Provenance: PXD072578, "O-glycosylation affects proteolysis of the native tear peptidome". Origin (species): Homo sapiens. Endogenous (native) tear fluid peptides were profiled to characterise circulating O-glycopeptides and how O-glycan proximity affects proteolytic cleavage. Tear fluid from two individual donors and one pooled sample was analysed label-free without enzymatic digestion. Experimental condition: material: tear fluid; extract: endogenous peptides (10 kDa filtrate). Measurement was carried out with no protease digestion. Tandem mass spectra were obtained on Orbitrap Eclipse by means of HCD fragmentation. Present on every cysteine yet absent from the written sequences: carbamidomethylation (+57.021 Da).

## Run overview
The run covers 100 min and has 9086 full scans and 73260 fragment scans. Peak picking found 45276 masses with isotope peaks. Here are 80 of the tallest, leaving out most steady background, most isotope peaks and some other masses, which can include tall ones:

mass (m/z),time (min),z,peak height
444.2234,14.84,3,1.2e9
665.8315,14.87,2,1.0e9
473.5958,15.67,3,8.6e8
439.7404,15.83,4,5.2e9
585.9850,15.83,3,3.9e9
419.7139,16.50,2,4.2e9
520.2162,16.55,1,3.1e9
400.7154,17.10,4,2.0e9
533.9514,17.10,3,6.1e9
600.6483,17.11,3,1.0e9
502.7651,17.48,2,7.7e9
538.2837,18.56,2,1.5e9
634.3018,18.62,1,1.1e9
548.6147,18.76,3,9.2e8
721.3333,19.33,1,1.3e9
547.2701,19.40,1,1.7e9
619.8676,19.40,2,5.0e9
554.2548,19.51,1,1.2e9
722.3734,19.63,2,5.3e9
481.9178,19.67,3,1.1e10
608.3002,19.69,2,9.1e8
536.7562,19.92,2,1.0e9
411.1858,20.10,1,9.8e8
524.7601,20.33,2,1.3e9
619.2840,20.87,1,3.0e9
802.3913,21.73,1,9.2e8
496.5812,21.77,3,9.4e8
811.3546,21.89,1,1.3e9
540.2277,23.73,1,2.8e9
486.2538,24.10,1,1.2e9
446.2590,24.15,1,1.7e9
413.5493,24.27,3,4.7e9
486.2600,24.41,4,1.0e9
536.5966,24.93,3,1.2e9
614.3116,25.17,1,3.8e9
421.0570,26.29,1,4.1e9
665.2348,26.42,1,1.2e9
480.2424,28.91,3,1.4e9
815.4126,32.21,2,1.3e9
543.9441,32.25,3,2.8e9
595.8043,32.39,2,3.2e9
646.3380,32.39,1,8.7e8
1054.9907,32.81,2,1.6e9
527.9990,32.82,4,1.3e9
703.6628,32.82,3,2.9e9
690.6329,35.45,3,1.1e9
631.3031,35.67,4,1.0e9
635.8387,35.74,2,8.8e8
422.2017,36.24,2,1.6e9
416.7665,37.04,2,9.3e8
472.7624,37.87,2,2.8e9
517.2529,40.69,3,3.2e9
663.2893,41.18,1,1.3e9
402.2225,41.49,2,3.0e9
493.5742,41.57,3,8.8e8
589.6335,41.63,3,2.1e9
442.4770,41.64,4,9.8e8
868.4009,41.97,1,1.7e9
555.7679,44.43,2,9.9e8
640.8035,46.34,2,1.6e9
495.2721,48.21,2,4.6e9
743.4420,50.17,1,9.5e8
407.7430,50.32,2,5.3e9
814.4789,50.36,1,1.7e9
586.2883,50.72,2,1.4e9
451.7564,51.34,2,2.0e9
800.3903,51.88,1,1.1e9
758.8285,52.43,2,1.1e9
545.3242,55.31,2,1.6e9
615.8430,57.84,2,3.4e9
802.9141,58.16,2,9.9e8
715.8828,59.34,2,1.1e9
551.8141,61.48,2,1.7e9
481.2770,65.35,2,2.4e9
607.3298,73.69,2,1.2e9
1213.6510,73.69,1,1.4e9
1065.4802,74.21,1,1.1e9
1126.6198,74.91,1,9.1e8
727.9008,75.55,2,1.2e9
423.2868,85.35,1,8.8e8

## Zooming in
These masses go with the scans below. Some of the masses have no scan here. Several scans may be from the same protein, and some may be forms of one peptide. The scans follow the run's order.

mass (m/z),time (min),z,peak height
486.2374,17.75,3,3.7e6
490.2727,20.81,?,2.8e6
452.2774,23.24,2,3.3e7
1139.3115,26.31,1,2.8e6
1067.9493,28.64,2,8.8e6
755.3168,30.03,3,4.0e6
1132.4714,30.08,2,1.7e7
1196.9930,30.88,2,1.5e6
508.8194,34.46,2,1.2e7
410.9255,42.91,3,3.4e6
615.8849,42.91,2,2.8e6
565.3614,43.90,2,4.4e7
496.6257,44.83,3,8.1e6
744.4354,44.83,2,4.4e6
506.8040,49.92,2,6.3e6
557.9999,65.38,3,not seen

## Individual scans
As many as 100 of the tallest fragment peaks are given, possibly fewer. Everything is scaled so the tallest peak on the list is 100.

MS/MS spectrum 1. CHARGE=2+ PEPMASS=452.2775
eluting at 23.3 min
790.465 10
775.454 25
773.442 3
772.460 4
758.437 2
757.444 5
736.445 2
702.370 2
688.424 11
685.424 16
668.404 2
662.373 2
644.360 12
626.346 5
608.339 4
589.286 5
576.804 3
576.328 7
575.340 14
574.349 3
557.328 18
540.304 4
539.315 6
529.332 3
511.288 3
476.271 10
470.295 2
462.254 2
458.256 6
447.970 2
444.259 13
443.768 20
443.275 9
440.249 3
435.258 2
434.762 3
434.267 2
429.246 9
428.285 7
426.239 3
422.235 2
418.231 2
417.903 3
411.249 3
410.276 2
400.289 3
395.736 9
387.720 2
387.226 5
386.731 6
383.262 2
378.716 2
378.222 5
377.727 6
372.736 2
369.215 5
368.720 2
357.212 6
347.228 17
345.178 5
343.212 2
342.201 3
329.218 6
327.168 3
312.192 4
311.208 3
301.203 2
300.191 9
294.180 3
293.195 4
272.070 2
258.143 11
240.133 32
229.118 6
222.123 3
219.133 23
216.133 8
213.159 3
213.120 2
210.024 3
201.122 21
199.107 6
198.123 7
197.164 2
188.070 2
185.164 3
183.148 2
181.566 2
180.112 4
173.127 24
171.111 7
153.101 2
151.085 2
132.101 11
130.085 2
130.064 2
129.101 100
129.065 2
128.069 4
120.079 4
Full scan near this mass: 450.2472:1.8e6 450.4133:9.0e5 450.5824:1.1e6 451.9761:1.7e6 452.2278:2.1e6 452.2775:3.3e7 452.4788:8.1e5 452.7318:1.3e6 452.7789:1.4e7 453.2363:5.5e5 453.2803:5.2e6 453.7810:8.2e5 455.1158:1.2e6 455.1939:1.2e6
Interpreted peaks:
y(1)+ +I: 132.101
y(2)+ +S: 219.133
y(3)+ +K: 347.228
y(4)+ +E: 476.271
y(5)+ +V: 575.340
y(6)+ +I: 688.424
y(7)+ +S: 775.454
b(2)+ +KS: 216.133
b(3)+ +I: 329.218
b(4)+ +V: 428.285
b(5)+ +E: 557.328
b(6)+ +K: 685.424
b(6)++: 343.212
b(7)+ +S: 772.460
b(7)++: 386.731
y(2)-H2O+: 201.122
y(4)-H2O+: 458.256
y(7)-H2O+: 757.444
y(7)-NH3+: 758.437
b(2)-H2O+: 198.123
b(2)-NH3+: 199.107
b(3)-H2O+: 311.208
b(3)-NH3+: 312.192
b(4)-H2O+: 410.276
b(5)-H2O+: 539.315
b(5)-NH3+: 540.304
b(6)-NH3+: 668.404
b(7)-H2O++: 377.727
b(7)-NH3++: 378.222
a(4)+: 400.289
a(5)+: 529.332
prec-H2O++: 443.275
prec-NH3++: 443.768
internal IV-CO: 185.164
internal IV: 213.159
internal VE: 229.118
internal EK-H2O: 240.133
internal EK: 258.143
internal SIV: 300.191
internal EKS-H2O: 327.168
internal IVE: 342.201
internal EKS: 345.178
internal VEK: 357.212
internal IVEK: 470.295
Best candidate: KSIVEKSI [99%]
From: Extracellular glycoprotein lacritin (LACRT, Q9GZZ8)

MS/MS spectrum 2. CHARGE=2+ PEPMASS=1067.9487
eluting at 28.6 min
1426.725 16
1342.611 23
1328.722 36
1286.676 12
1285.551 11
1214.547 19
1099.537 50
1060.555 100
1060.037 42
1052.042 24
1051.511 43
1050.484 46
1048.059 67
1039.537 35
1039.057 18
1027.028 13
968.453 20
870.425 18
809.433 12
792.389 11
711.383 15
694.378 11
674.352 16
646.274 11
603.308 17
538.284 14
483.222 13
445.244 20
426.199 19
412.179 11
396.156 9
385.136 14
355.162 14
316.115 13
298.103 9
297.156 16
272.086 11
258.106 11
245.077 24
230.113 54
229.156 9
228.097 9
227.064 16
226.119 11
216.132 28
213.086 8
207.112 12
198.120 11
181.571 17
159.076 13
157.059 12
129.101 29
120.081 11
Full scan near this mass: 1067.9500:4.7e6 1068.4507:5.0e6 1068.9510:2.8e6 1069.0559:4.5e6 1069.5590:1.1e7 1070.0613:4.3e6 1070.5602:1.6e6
Interpreted peaks:
y(2)+ +PN: 230.113
y(4)+ +SK: 445.244
y(6)+ +GT: 603.308
y(7)+ +A: 674.352
y(11)+: 1099.537
y(12)+ +D: 1214.547
y(14)+ +GA: 1342.611
b(2)+ +ED: 245.077
b(3)+ +A: 316.115
y(2)-NH3+: 213.086
b(2)-H2O+: 227.064
b(3)-H2O+: 298.103
b(4)-H2O+: 385.136
internal EAG: 258.106
internal PAQ: 297.156
internal ADPA: 355.162
internal PAQE: 426.199
Best candidate: EDASSDSTGADPAQEAGTSKPN [90%]
From: Extracellular glycoprotein lacritin (LACRT, Q9GZZ8)

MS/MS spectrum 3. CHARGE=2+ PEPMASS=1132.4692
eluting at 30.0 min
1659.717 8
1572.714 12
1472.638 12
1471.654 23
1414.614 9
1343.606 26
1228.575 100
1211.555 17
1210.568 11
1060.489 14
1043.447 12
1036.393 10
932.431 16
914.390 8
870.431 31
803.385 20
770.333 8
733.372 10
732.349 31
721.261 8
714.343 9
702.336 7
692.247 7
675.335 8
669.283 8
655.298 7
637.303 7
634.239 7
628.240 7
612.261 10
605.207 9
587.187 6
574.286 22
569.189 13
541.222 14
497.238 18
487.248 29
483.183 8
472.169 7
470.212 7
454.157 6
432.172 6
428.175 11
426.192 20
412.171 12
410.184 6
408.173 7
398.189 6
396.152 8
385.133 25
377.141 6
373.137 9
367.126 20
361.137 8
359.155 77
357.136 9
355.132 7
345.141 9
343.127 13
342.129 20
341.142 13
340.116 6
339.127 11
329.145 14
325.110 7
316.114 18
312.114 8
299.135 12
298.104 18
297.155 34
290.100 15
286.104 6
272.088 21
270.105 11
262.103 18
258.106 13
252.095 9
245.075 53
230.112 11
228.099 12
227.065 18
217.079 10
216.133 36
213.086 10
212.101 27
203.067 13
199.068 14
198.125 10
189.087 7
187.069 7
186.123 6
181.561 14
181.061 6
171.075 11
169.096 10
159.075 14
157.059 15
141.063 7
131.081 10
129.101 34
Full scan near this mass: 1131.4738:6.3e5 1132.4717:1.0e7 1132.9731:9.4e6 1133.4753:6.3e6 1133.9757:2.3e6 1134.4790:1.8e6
Against scan 2, the neutral mass is about 129.04 Da heavier. Shared peaks include scan 2's b(2)+ and b(3)+. Moved by the same mass: that scan's y(2)+ to 359.155 (y(3)+ here), y(4)+ to 574.286 (y(5)+ here), y(6)+ to 732.349 (y(7)+ here), y(7)+ to 803.385 (y(8)+ here), y(11)+ to 1228.575 (y(12)+ here).
Interpreted peaks:
y(2)+ +NE: 262.103
y(3)+ +P: 359.155
y(4)+ +K: 487.248
y(5)+ +S: 574.286
y(6)+ +T: 675.335
y(7)+ +G: 732.349
y(8)+ +A: 803.385
y(9)+ +E: 932.431
y(10)+ +Q: 1060.489
y(12)+ +PA: 1228.575
y(13)+ +D: 1343.606
y(15)+ +GA: 1471.654
y(16)+ +T: 1572.714
y(17)+ +S: 1659.717
b(2)+ +ED: 245.075
b(3)+ +A: 316.114
b(6)+ +SSD: 605.207
b(7)+ +S: 692.247
y(3)-H2O+: 341.142
y(3)-NH3+: 342.129
y(7)-H2O+: 714.343
y(10)-NH3+: 1043.447
y(12)-H2O+: 1210.568
y(12)-NH3+: 1211.555
b(2)-H2O+: 227.065
b(3)-H2O+: 298.104
b(4)-H2O+: 385.133
b(5)-H2O+: 472.169
b(6)-H2O+: 587.187
a(2)+: 217.079
internal AS-CO: 131.081
internal AS: 159.075
internal PA: 169.096
internal ST-H2O: 171.075
internal ST: 189.087
internal SK-H2O: 198.125
internal SD: 203.067
internal PN: 212.101
internal DP: 213.086
internal SK: 216.133
internal TGA: 230.112
internal QE: 258.106
internal SSD-H2O: 272.088
internal SSD: 290.100
internal PAQ: 297.155
internal AQE: 329.145
internal TGAD: 345.141
internal DASS: 361.137
internal PAQEA: 497.238
Best candidate: EDASSDSTGADPAQEAGTSKPNE [99%]
From: Extracellular glycoprotein lacritin (LACRT, Q9GZZ8)

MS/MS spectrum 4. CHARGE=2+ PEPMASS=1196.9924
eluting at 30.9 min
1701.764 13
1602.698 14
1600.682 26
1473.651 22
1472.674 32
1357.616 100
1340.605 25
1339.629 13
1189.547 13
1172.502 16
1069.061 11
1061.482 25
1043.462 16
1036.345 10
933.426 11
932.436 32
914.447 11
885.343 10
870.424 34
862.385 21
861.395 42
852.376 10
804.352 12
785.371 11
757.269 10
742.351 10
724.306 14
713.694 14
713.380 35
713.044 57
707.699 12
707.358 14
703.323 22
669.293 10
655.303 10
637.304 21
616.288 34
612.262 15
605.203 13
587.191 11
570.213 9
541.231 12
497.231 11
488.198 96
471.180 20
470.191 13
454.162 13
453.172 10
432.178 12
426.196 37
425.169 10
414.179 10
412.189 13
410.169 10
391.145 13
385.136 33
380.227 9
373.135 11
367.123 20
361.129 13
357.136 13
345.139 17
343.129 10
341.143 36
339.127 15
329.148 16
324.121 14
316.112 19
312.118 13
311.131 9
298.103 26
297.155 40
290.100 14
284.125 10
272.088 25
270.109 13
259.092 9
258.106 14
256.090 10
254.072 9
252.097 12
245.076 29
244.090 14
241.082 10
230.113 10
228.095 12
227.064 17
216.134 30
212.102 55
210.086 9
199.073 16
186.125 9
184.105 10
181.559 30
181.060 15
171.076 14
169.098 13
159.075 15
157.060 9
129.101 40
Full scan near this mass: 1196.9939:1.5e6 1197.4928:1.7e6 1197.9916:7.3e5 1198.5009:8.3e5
Against scan 3, the neutral mass is about 129.05 Da heavier. Shared peaks include that scan's b(2)+, b(3)+ and b(6)+. Moved by the same mass: that scan's y(2)+ to 391.145 (y(3)+ here), y(3)+ to 488.198 (y(4)+ here), y(4)+ to 616.288 (y(5)+ here), y(5)+ to 703.323 (y(6)+ here), y(7)+ to 861.395 (y(8)+ here).
Interpreted peaks:
y(3)+ +NEE: 391.145
y(4)+ +P: 488.198
y(5)+ +K: 616.288
y(6)+ +S: 703.323
y(8)+ +GT: 861.395
y(9)+ +A: 932.436
y(10)+ +E: 1061.482
y(11)+ +Q: 1189.547
y(13)+ +PA: 1357.616
y(14)+ +D: 1472.674
y(16)+ +GA: 1600.682
y(17)+ +T: 1701.764
b(2)+ +ED: 245.076
b(3)+ +A: 316.112
b(6)+ +SSD: 605.203
y(2)-H2O+: 259.092
y(3)-H2O+: 373.135
y(4)-H2O+: 470.191
y(4)-NH3+: 471.180
y(10)-H2O+: 1043.462
y(11)-NH3+: 1172.502
y(13)-H2O+: 1339.629
y(13)-NH3+: 1340.605
b(2)-H2O+: 227.064
b(3)-H2O+: 298.103
b(4)-H2O+: 385.136
b(6)-H2O+: 587.191
internal TGA-H2O: 212.102
internal TGA: 230.113
internal GAD: 244.090
internal EAG: 258.106
internal ADP: 284.125
internal PAQ: 297.155
internal AQE: 329.148
internal PNE: 341.143
internal TGAD: 345.139
internal PAQE: 426.196
internal PAQEA: 497.231
Best candidate: EDASSDSTGADPAQEAGTSKPNEE [99%]
From: Extracellular glycoprotein lacritin (LACRT, Q9GZZ8)

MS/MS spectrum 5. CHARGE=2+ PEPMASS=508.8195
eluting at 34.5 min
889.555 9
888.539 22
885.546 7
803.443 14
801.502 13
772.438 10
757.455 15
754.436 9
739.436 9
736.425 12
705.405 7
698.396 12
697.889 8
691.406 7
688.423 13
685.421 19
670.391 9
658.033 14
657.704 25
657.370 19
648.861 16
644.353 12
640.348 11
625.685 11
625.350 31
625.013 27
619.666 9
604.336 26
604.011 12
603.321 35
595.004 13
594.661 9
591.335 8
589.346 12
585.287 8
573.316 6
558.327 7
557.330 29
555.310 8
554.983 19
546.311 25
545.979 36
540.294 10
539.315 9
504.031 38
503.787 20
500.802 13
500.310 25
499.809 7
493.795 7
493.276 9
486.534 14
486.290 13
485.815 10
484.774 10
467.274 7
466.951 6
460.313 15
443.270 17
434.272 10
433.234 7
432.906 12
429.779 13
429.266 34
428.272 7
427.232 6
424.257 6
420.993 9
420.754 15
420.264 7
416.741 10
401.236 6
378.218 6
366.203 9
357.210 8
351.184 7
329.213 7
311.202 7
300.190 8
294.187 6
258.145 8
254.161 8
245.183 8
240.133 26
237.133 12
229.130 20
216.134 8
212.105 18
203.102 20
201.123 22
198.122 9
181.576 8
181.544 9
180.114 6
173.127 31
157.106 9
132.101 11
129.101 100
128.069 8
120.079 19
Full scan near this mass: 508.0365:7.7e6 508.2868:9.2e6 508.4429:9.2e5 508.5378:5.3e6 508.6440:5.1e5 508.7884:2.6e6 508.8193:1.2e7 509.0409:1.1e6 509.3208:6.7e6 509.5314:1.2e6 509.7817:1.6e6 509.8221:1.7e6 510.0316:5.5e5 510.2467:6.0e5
Against scan 1, the neutral mass is about 113.08 Da heavier. Shared peaks include that scan's b(2)+, b(3)+, b(5)+, b(6)+ and y(1)+. Moved by the same mass, divided by the ion's charge: that scan's b(7)+ to 885.546 (b(8)+ here), b(7)++ to 443.270 (b(8)++ here), y(3)+ to 460.313 (y(4)+ here), y(4)+ to 589.346 (y(5)+ here), y(5)+ to 688.423 (y(6)+ here).
Interpreted peaks:
y(1)+ +L: 132.101
y(2)+ +I: 245.183
y(4)+ +KS: 460.313
y(5)+ +E: 589.346
y(6)+ +V: 688.423
y(7)+ +I: 801.502
y(8)+ +S: 888.539
b(2)+ +KS: 216.134
b(3)+ +I: 329.213
b(5)+ +VE: 557.330
b(6)+ +K: 685.421
b(7)+ +S: 772.438
b(8)+ +I: 885.546
b(8)++: 443.270
b(2)-H2O+: 198.122
b(3)-H2O+: 311.202
b(5)-H2O+: 539.315
b(5)-NH3+: 540.294
b(7)-H2O+: 754.436
b(7)-NH3++: 378.218
b(8)-H2O++: 434.272
prec-H2O++: 499.809
prec-NH3++: 500.310
Best candidate: KSIVEKSIL [99%]
From: Extracellular glycoprotein lacritin (LACRT, Q9GZZ8)

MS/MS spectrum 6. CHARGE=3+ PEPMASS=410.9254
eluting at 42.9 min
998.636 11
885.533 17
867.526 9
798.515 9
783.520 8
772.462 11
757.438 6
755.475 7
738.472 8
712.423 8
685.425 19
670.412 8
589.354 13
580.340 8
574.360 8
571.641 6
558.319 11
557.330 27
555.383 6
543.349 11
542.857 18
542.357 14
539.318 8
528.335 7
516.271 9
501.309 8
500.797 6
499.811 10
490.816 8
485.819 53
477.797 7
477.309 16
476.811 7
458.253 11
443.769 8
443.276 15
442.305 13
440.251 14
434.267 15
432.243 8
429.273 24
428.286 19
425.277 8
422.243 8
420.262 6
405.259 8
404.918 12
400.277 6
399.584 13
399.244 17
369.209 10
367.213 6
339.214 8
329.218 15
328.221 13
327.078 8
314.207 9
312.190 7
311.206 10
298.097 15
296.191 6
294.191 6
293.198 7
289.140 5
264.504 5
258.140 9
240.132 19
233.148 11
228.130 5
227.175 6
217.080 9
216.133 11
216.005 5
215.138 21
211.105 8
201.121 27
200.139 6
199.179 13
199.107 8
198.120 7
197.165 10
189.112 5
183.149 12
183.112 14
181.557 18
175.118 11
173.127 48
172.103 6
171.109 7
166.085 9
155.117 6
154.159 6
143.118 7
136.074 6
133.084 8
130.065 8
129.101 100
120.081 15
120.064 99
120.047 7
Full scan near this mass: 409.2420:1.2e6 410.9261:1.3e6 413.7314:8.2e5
Compared with scan 5, this peptide measures about 214.13 Da heavier. Recurring here: that scan's b(2)+, b(3)+, b(5)+, b(6)+, b(8)+ and b(8)++.
Interpreted peaks:
y(1)+ +T: 120.064
y(2)+ +L: 233.148
b(2)+ +KS: 216.133
b(3)+ +I: 329.218
b(4)+ +V: 428.286
b(5)+ +E: 557.330
b(6)+ +K: 685.425
b(7)+ +S: 772.462
b(8)+ +I: 885.533
b(8)++: 443.276
b(9)+ +L: 998.636
b(9)++: 499.811
y(2)-H2O+: 215.138
y(3)-H2O+: 328.221
y(5)-H2O+: 528.335
b(2)-H2O+: 198.120
b(2)-NH3+: 199.107
b(3)-H2O+: 311.206
b(3)-NH3+: 312.190
b(5)-H2O+: 539.318
b(8)-H2O+: 867.526
b(8)-H2O++: 434.267
b(9)-H2O++: 490.816
prec-H2O+++: 404.918
prec-NH3+++: 405.259
internal SIL: 314.207
internal KSIL: 442.305
Best candidate: KSIVEKSILLT [99%]
From: Extracellular glycoprotein lacritin (LACRT, Q9GZZ8)

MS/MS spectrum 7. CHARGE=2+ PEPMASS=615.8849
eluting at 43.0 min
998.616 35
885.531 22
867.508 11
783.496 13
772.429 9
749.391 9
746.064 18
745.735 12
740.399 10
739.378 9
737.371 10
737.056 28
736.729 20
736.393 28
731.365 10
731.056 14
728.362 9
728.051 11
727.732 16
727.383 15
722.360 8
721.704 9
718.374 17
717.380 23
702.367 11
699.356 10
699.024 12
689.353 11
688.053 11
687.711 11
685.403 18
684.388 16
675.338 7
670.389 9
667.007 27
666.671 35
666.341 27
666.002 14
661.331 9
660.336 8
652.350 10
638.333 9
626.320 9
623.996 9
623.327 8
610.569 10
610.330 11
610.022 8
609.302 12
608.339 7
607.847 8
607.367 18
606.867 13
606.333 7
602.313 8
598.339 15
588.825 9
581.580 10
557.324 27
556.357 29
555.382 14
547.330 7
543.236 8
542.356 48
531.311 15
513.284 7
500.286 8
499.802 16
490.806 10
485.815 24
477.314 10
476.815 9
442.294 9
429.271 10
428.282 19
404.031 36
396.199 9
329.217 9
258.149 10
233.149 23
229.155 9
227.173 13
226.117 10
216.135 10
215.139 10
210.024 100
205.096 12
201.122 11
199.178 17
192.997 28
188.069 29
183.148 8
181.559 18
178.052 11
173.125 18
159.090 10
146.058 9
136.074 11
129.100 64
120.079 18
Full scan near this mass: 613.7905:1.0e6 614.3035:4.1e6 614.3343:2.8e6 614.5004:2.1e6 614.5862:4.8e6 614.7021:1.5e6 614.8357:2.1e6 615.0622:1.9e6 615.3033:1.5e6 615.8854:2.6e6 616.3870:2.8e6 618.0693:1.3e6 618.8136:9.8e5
Same neutral mass as scan 6, in a different charge state and at about the same time. Recurring here: that scan's b(2)+, b(3)+, b(4)+, b(5)+, b(8)+, b(9)+ and y(2)+.
Interpreted peaks:
y(2)+ +LT: 233.149
b(2)+ +KS: 216.135
b(3)+ +I: 329.217
b(4)+ +V: 428.282
b(5)+ +E: 557.324
b(8)+ +KSI: 885.531
b(9)+ +L: 998.616
b(10)++ +L: 556.357
y(2)-H2O+: 215.139
y(9)-NH3++: 499.802
b(8)-H2O+: 867.508
b(9)-H2O++: 490.806
prec-H2O++: 606.867
prec-NH3++: 607.367
Best candidate: KSIVEKSILLT [90%]
From: Extracellular glycoprotein lacritin (LACRT, Q9GZZ8)

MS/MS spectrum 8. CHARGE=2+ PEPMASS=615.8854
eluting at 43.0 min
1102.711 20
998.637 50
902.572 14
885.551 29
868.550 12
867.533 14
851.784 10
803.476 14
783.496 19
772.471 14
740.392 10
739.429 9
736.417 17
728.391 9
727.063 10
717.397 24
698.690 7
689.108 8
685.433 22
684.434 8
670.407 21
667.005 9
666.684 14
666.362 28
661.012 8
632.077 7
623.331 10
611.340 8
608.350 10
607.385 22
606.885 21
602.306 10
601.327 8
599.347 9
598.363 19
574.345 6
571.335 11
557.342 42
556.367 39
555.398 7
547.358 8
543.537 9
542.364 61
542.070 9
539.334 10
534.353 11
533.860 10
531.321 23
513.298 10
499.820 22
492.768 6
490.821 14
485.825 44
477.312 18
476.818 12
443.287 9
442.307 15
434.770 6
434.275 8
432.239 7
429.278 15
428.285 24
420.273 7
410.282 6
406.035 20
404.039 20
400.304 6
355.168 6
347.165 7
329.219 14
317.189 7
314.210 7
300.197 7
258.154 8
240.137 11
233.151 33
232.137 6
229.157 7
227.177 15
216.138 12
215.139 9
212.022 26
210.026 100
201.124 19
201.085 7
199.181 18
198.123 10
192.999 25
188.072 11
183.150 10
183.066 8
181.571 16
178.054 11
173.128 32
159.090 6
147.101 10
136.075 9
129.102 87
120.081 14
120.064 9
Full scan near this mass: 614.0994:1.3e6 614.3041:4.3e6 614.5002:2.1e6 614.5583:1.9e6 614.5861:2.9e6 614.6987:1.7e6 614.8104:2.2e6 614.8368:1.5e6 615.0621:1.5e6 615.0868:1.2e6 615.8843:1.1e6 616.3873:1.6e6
The same precursor as scan 7 and at about the same time. Shared peaks include that scan's b(2)+, b(3)+, b(4)+, b(9)+, b(10)++ and y(2)+.
Interpreted peaks:
y(1)+ +T: 120.064
y(2)+ +L: 233.151
y(7)+: 803.476
y(8)+ +V: 902.572
b(2)+ +KS: 216.138
b(3)+ +I: 329.219
b(4)+ +V: 428.285
b(5)+ +E: 557.342
b(6)+ +K: 685.433
b(7)+ +S: 772.471
b(8)+ +I: 885.551
b(8)++: 443.287
b(9)+ +L: 998.637
b(9)++: 499.820
b(10)++ +L: 556.367
y(2)-H2O+: 215.139
b(2)-H2O+: 198.123
b(4)-H2O+: 410.282
b(5)-H2O+: 539.334
b(8)-H2O+: 867.533
b(8)-H2O++: 434.275
b(8)-NH3++: 434.770
b(9)-H2O++: 490.821
b(10)-H2O++: 547.358
prec-H2O++: 606.885
prec-NH3++: 607.385
internal SIV: 300.197
internal SIL: 314.210
internal KSIL: 442.307
Best candidate: KSIVEKSILLT [99%]
From: Extracellular glycoprotein lacritin (LACRT, Q9GZZ8)

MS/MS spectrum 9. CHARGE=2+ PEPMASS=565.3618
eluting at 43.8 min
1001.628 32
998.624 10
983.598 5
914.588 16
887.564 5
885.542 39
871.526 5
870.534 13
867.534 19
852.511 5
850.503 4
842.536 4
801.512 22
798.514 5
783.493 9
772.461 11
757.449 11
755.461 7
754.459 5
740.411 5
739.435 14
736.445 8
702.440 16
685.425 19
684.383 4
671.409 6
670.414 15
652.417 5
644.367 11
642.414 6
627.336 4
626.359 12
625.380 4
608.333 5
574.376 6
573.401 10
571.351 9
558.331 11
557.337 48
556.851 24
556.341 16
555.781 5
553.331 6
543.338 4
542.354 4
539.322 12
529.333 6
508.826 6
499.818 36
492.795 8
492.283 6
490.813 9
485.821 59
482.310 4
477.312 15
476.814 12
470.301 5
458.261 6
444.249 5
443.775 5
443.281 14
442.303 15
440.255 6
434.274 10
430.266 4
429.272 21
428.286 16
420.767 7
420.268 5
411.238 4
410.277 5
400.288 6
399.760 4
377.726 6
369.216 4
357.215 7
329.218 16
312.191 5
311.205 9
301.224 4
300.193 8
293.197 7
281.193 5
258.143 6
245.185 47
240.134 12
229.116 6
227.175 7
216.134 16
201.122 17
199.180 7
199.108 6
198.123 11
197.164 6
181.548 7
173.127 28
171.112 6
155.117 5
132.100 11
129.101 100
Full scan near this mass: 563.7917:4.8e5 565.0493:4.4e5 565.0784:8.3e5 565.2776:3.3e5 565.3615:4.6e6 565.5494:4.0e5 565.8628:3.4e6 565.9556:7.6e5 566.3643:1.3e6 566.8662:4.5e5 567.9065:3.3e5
Compared with scan 6, this peptide measures about 101.05 Da lighter. The peaks in common include that scan's b(4)+, b(5)+, b(6)+, b(7)+, b(8)+, b(8)++, b(9)+ and b(9)++. Moved by the same mass: scan 6's y(2)+ to 132.100 (y(1)+ here).
Interpreted peaks:
y(1)+ +L: 132.100
y(2)+ +L: 245.185
y(5)+ +KSI: 573.401
y(6)+ +E: 702.440
y(7)+ +V: 801.512
y(8)+ +I: 914.588
y(9)+ +S: 1001.628
b(2)+ +KS: 216.134
b(3)+ +I: 329.218
b(4)+ +V: 428.286
b(5)+ +E: 557.337
b(6)+ +K: 685.425
b(7)+ +S: 772.461
b(8)+ +I: 885.542
b(8)++: 443.281
b(9)+ +L: 998.624
b(9)++: 499.818
y(2)-H2O+: 227.175
y(7)-H2O+: 783.493
y(9)-H2O+: 983.598
y(9)-NH3++: 492.795
b(2)-H2O+: 198.123
b(2)-NH3+: 199.108
b(3)-H2O+: 311.205
b(3)-NH3+: 312.191
b(4)-H2O+: 410.277
b(5)-H2O+: 539.322
b(7)-H2O+: 754.459
b(7)-H2O++: 377.726
b(8)-H2O+: 867.534
b(8)-H2O++: 434.274
b(9)-H2O++: 490.813
a(3)+: 301.224
a(5)+: 529.333
prec-NH3++: 556.851
internal SI-CO: 173.127
internal SI: 201.122
internal EK-H2O: 240.134
internal EK: 258.143
internal SIV: 300.193
internal VEK: 357.215
internal KSIL: 442.303
internal VEKS: 444.249
internal EKSI: 458.261
internal IVEK: 470.301
Best candidate: KSIVEKSILL [99%]
From: Extracellular glycoprotein lacritin (LACRT, Q9GZZ8)

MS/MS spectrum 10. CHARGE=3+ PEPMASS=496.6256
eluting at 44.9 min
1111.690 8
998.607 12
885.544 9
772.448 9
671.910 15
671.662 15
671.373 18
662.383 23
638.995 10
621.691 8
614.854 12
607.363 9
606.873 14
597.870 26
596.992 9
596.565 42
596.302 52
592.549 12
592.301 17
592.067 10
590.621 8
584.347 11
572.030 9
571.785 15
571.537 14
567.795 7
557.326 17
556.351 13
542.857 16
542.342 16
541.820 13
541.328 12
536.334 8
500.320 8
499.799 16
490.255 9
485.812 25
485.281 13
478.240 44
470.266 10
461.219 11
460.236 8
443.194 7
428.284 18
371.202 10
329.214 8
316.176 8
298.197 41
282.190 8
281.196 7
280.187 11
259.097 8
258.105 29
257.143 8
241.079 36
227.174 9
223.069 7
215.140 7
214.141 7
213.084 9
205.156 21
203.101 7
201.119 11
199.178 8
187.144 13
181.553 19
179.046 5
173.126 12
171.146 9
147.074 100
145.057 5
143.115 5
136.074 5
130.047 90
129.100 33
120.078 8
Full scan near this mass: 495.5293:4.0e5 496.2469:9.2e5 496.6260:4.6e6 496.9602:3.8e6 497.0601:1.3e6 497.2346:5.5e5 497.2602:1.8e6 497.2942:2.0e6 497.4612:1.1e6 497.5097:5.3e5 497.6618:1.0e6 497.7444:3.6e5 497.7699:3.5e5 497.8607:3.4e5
Relative to scan 8, this peptide measures about 257.10 Da heavier. Shared peaks include that scan's b(3)+, b(4)+ and b(8)+. Moved by the same mass: scan 8's y(2)+ to 490.255 (y(4)+ here).
Interpreted peaks:
y(1)+ +Q: 147.074
y(4)+ +LTE: 490.255
b(3)+ +KSI: 329.214
b(4)+ +V: 428.284
b(5)+ +E: 557.326
b(7)+ +KS: 772.448
b(8)+ +I: 885.544
b(9)+ +L: 998.607
b(10)+ +L: 1111.690
b(10)++: 556.351
b(11)++ +T: 606.873
y(1)-NH3+: 130.047
y(2)-H2O+: 258.105
y(2)-NH3+: 259.097
y(12)-H2O++: 671.373
b(11)-H2O++: 597.870
b(12)-H2O++: 662.383
Best candidate: KSIVEKSILLTEQ [99%]
From: Extracellular glycoprotein lacritin (LACRT, Q9GZZ8)

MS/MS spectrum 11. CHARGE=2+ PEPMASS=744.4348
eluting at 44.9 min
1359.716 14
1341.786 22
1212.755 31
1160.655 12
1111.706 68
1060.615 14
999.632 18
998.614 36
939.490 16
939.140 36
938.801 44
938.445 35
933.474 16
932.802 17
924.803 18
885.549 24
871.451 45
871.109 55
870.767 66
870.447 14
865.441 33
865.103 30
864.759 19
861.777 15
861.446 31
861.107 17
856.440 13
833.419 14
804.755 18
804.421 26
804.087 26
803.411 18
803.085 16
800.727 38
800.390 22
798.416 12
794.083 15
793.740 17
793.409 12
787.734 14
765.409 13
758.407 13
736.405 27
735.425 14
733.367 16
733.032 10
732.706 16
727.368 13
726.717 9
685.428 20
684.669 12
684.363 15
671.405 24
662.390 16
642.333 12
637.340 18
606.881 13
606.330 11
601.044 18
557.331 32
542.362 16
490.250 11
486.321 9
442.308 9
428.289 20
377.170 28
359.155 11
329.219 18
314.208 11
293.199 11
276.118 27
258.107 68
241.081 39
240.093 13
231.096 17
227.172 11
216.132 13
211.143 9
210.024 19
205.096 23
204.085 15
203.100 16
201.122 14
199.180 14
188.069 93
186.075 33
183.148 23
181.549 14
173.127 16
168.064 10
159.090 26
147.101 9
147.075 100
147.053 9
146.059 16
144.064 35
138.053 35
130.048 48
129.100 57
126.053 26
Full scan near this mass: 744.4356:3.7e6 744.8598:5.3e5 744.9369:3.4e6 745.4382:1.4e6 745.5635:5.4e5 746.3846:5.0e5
Same neutral mass as scan 10, at another charge and at about the same time. The peaks in common include that scan's b(4)+, b(5)+, b(8)+, b(9)+, b(10)+, b(11)++, y(1)+ and y(4)+.
Interpreted peaks:
y(1)+ +Q: 147.075
y(2)+ +E: 276.118
y(3)+ +T: 377.170
y(4)+ +L: 490.250
b(2)+ +KS: 216.132
b(3)+ +I: 329.219
b(4)+ +V: 428.289
b(5)+ +E: 557.331
b(6)+ +K: 685.428
b(8)+ +SI: 885.549
b(9)+ +L: 998.614
b(10)+ +L: 1111.706
b(11)+ +T: 1212.755
b(11)++: 606.881
b(12)+ +E: 1341.786
b(12)++: 671.405
y(1)-NH3+: 130.048
y(2)-H2O+: 258.107
y(3)-H2O+: 359.155
b(12)-H2O++: 662.390
prec-H2O++: 735.425
internal SIL: 314.208
Best candidate: KSIVEKSILLTEQ [99%]
From: Extracellular glycoprotein lacritin (LACRT, Q9GZZ8)

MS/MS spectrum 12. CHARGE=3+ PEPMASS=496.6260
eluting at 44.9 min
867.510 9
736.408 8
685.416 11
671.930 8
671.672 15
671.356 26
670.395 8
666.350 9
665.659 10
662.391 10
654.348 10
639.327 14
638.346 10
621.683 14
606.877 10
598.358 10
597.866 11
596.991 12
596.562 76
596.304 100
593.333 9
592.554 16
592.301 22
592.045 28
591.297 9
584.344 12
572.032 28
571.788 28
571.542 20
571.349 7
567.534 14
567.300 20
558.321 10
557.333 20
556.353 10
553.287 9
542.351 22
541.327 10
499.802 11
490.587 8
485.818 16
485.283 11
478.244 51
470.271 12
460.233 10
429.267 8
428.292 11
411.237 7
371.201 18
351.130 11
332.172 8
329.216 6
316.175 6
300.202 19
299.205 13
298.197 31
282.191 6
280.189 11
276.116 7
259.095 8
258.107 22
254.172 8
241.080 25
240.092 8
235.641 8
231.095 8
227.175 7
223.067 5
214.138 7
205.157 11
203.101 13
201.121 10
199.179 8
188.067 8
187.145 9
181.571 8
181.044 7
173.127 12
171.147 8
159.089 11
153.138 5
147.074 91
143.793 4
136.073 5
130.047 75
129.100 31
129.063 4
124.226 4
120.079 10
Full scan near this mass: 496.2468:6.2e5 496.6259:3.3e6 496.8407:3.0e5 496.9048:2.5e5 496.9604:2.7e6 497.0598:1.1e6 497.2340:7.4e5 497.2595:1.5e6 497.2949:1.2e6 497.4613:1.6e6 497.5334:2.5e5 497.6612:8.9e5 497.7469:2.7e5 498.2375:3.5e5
Same neutral mass as scan 11, at another charge and at about the same time. The peaks in common include that scan's b(3)+, b(5)+, b(6)+, b(11)++, y(1)+ and y(2)+.
Interpreted peaks:
y(1)+ +Q: 147.074
y(2)+ +E: 276.116
b(3)+ +KSI: 329.216
b(5)+ +VE: 557.333
b(6)+ +K: 685.416
b(9)++ +SIL: 499.802
b(10)++ +L: 556.353
b(11)++ +T: 606.877
y(1)-H2O+: 129.063
y(1)-NH3+: 130.047
y(2)-H2O+: 258.107
y(2)-NH3+: 259.095
b(8)-H2O+: 867.510
b(11)-H2O++: 597.866
b(11)-NH3++: 598.358
b(12)-H2O++: 662.391
Best candidate: KSIVEKSILLTEQ [99%]
From: Extracellular glycoprotein lacritin (LACRT, Q9GZZ8)

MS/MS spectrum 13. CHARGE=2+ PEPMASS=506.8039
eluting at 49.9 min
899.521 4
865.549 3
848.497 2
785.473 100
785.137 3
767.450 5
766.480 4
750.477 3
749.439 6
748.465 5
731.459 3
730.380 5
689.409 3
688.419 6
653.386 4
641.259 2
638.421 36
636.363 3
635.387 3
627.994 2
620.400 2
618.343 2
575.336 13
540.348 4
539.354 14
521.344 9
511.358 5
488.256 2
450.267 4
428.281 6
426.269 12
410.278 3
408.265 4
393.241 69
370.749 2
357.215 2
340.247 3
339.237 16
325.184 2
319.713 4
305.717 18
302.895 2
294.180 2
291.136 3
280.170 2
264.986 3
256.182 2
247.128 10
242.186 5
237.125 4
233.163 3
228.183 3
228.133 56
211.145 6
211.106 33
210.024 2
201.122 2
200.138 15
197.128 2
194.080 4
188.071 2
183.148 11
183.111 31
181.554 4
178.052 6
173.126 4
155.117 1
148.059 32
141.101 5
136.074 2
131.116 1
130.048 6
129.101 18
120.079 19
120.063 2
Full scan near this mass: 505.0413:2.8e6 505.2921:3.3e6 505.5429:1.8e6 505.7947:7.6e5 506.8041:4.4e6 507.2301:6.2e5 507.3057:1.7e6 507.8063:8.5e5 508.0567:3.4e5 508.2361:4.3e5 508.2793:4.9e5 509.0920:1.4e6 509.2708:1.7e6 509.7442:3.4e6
Interpreted peaks:
y(1)+ +E: 148.059
y(2)+ +V: 247.128
y(5)+ +KSI: 575.336
y(6)+ +L: 688.419
y(7)+ +P: 785.473
y(7)++: 393.241
y(8)+ +N: 899.521
y(8)++: 450.267
b(2)+ +LN: 228.133
b(3)+ +P: 325.184
b(6)+ +LKS: 653.386
b(7)+ +I: 766.480
b(8)+ +V: 865.549
y(1)-H2O+: 130.048
y(7)-H2O+: 767.450
b(2)-NH3+: 211.106
b(6)-H2O+: 635.387
b(6)-NH3+: 636.363
b(7)-H2O+: 748.465
b(7)-NH3+: 749.439
a(2)+: 200.138
internal SI-CO: 173.126
internal SI-H2O: 183.111
internal SI: 201.122
internal LK: 242.186
internal PLK: 339.237
internal PLKS: 426.269
internal PLKSI: 539.354
internal PLKSIV: 638.421
Best candidate: LNPLKSIVE [99%]
From: Extracellular glycoprotein lacritin (LACRT, Q9GZZ8)

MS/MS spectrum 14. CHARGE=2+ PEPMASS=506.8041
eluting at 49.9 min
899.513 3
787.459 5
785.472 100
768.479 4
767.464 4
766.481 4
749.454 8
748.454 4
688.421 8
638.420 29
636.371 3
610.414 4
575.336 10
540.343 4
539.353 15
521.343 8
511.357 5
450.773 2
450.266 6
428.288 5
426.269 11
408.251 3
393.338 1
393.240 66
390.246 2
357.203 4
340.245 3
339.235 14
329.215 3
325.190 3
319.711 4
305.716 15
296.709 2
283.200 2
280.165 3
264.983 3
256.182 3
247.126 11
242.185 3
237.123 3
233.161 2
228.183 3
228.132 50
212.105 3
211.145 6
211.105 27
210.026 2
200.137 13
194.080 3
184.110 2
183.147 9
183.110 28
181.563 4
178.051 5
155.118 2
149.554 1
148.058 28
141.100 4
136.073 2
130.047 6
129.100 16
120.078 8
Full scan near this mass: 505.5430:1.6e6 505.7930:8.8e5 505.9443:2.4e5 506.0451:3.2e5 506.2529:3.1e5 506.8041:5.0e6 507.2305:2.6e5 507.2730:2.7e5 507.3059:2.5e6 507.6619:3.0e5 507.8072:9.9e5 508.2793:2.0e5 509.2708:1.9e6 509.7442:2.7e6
Same precursor as scan 13 and at about the same time. Recurring here: scan 13's y(1)+, y(2)+, y(5)+, y(6)+, y(7)+, y(7)++, y(8)+ and y(8)++.
Interpreted peaks:
y(1)+ +E: 148.058
y(2)+ +V: 247.126
y(5)+ +KSI: 575.336
y(6)+ +L: 688.421
y(7)+ +P: 785.472
y(7)++: 393.240
y(8)+ +N: 899.513
y(8)++: 450.266
b(2)+ +LN: 228.132
b(3)+ +P: 325.190
b(7)+: 766.481
y(1)-H2O+: 130.047
y(7)-H2O+: 767.464
b(2)-NH3+: 211.105
b(6)-NH3+: 636.371
b(7)-H2O+: 748.454
b(7)-NH3+: 749.454
a(2)+: 200.137
internal PL-CO: 183.147
internal PL: 211.145
internal LK: 242.185
internal LKS: 329.215
internal PLK: 339.235
internal PLKS: 426.269
internal PLKSI: 539.353
internal PLKSIV: 638.420
Best candidate: LNPLKSIVE [99%]
From: Extracellular glycoprotein lacritin (LACRT, Q9GZZ8)

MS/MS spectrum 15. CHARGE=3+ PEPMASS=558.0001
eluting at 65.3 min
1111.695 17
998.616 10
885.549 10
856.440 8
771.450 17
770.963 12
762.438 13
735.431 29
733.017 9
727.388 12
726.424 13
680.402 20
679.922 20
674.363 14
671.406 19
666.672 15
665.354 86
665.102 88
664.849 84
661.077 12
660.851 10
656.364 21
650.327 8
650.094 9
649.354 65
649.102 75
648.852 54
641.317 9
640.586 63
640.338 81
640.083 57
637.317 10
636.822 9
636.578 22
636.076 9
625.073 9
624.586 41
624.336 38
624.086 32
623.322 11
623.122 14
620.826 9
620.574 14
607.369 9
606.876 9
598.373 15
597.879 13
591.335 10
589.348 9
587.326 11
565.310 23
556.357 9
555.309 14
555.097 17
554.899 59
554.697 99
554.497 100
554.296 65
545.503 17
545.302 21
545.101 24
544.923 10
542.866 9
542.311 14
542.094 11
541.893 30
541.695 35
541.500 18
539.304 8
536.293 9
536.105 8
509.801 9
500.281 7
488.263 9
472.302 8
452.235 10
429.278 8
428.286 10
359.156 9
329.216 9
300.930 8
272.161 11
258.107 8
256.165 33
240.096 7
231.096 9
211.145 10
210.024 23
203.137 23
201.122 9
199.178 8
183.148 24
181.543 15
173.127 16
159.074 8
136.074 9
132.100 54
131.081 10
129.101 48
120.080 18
Against scan 12, this peptide measures about 184.12 Da heavier. Shared peaks include scan 12's b(3)+, b(10)++ and b(11)++.
Interpreted peaks:
y(1)+ +L: 132.100
y(2)+ +A: 203.137
y(6)+: 674.363
b(3)+ +KSI: 329.216
b(4)+ +V: 428.286
b(8)+: 885.549
b(9)+ +L: 998.616
b(10)+ +L: 1111.695
b(10)++: 556.357
b(11)++ +T: 606.876
b(12)++ +E: 671.406
b(13)++ +Q: 735.431
b(14)++ +A: 770.963
y(6)-H2O+: 656.364
b(11)-H2O++: 597.879
b(11)-NH3++: 598.373
b(13)-H2O++: 726.424
b(14)-NH3++: 762.438
Best candidate: KSIVEKSILLTEQAL [90%]
From: Extracellular glycoprotein lacritin (LACRT, Q9GZZ8)

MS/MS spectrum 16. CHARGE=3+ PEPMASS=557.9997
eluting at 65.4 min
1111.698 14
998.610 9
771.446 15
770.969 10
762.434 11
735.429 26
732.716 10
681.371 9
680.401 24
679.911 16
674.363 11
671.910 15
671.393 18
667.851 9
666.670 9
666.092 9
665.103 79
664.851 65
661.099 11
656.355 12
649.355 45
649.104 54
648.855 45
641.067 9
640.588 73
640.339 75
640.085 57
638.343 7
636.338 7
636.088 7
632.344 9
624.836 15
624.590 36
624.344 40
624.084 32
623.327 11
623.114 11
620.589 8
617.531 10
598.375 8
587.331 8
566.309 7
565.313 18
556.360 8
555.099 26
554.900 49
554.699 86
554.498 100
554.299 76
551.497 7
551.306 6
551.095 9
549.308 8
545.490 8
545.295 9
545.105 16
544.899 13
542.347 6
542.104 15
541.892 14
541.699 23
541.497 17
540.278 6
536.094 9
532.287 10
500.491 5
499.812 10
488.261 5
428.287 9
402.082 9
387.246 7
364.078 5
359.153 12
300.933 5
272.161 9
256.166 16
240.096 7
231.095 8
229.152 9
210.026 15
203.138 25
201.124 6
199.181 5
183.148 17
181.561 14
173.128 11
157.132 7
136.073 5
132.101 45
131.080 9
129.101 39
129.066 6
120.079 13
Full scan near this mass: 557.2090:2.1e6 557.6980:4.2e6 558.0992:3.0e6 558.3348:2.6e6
The same precursor as scan 15 and at about the same time. The peaks in common include that scan's b(9)+, b(10)+, b(10)++, b(12)++, b(13)++, y(1)+, y(2)+ and y(6)+.
Interpreted peaks:
y(1)+ +L: 132.101
y(2)+ +A: 203.138
y(6)+: 674.363
b(4)+: 428.287
b(9)+: 998.610
b(9)++: 499.812
b(10)+ +L: 1111.698
b(10)++: 556.360
b(12)++ +TE: 671.393
b(13)++ +Q: 735.429
y(6)-H2O+: 656.355
b(11)-NH3++: 598.375
b(14)-NH3++: 762.434
Best candidate: KSIVEKSILLTEQAL [90%]
From: Extracellular glycoprotein lacritin (LACRT, Q9GZZ8)

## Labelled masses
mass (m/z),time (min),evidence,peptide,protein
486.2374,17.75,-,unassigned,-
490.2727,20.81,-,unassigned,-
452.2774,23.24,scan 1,KSIVEKSI,LACRT
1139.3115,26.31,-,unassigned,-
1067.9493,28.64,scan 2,EDASSDSTGADPAQEAGTSKPN,LACRT
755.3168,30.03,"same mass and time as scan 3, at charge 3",EDASSDSTGADPAQEAGTSKPNE,LACRT
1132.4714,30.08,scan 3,EDASSDSTGADPAQEAGTSKPNE,LACRT
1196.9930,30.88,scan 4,EDASSDSTGADPAQEAGTSKPNEE,LACRT
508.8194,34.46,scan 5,KSIVEKSIL,LACRT
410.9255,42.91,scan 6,KSIVEKSILLT,LACRT
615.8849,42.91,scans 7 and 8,KSIVEKSILLT,LACRT
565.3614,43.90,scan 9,KSIVEKSILL,LACRT
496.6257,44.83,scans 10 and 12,KSIVEKSILLTEQ,LACRT
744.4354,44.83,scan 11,KSIVEKSILLTEQ,LACRT
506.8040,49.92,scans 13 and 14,LNPLKSIVE,LACRT
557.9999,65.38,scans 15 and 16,KSIVEKSILLTEQAL,LACRT

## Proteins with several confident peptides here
- Scans 1, 2, 3, 4, 5, 6, 7, 8, 9, 10, 11, 12, 13, 14, 15 and 16: 10 peptides of Extracellular glycoprotein lacritin (LACRT, Q9GZZ8). These scans cover residues 20-43 and 81-99 of its 138 residues.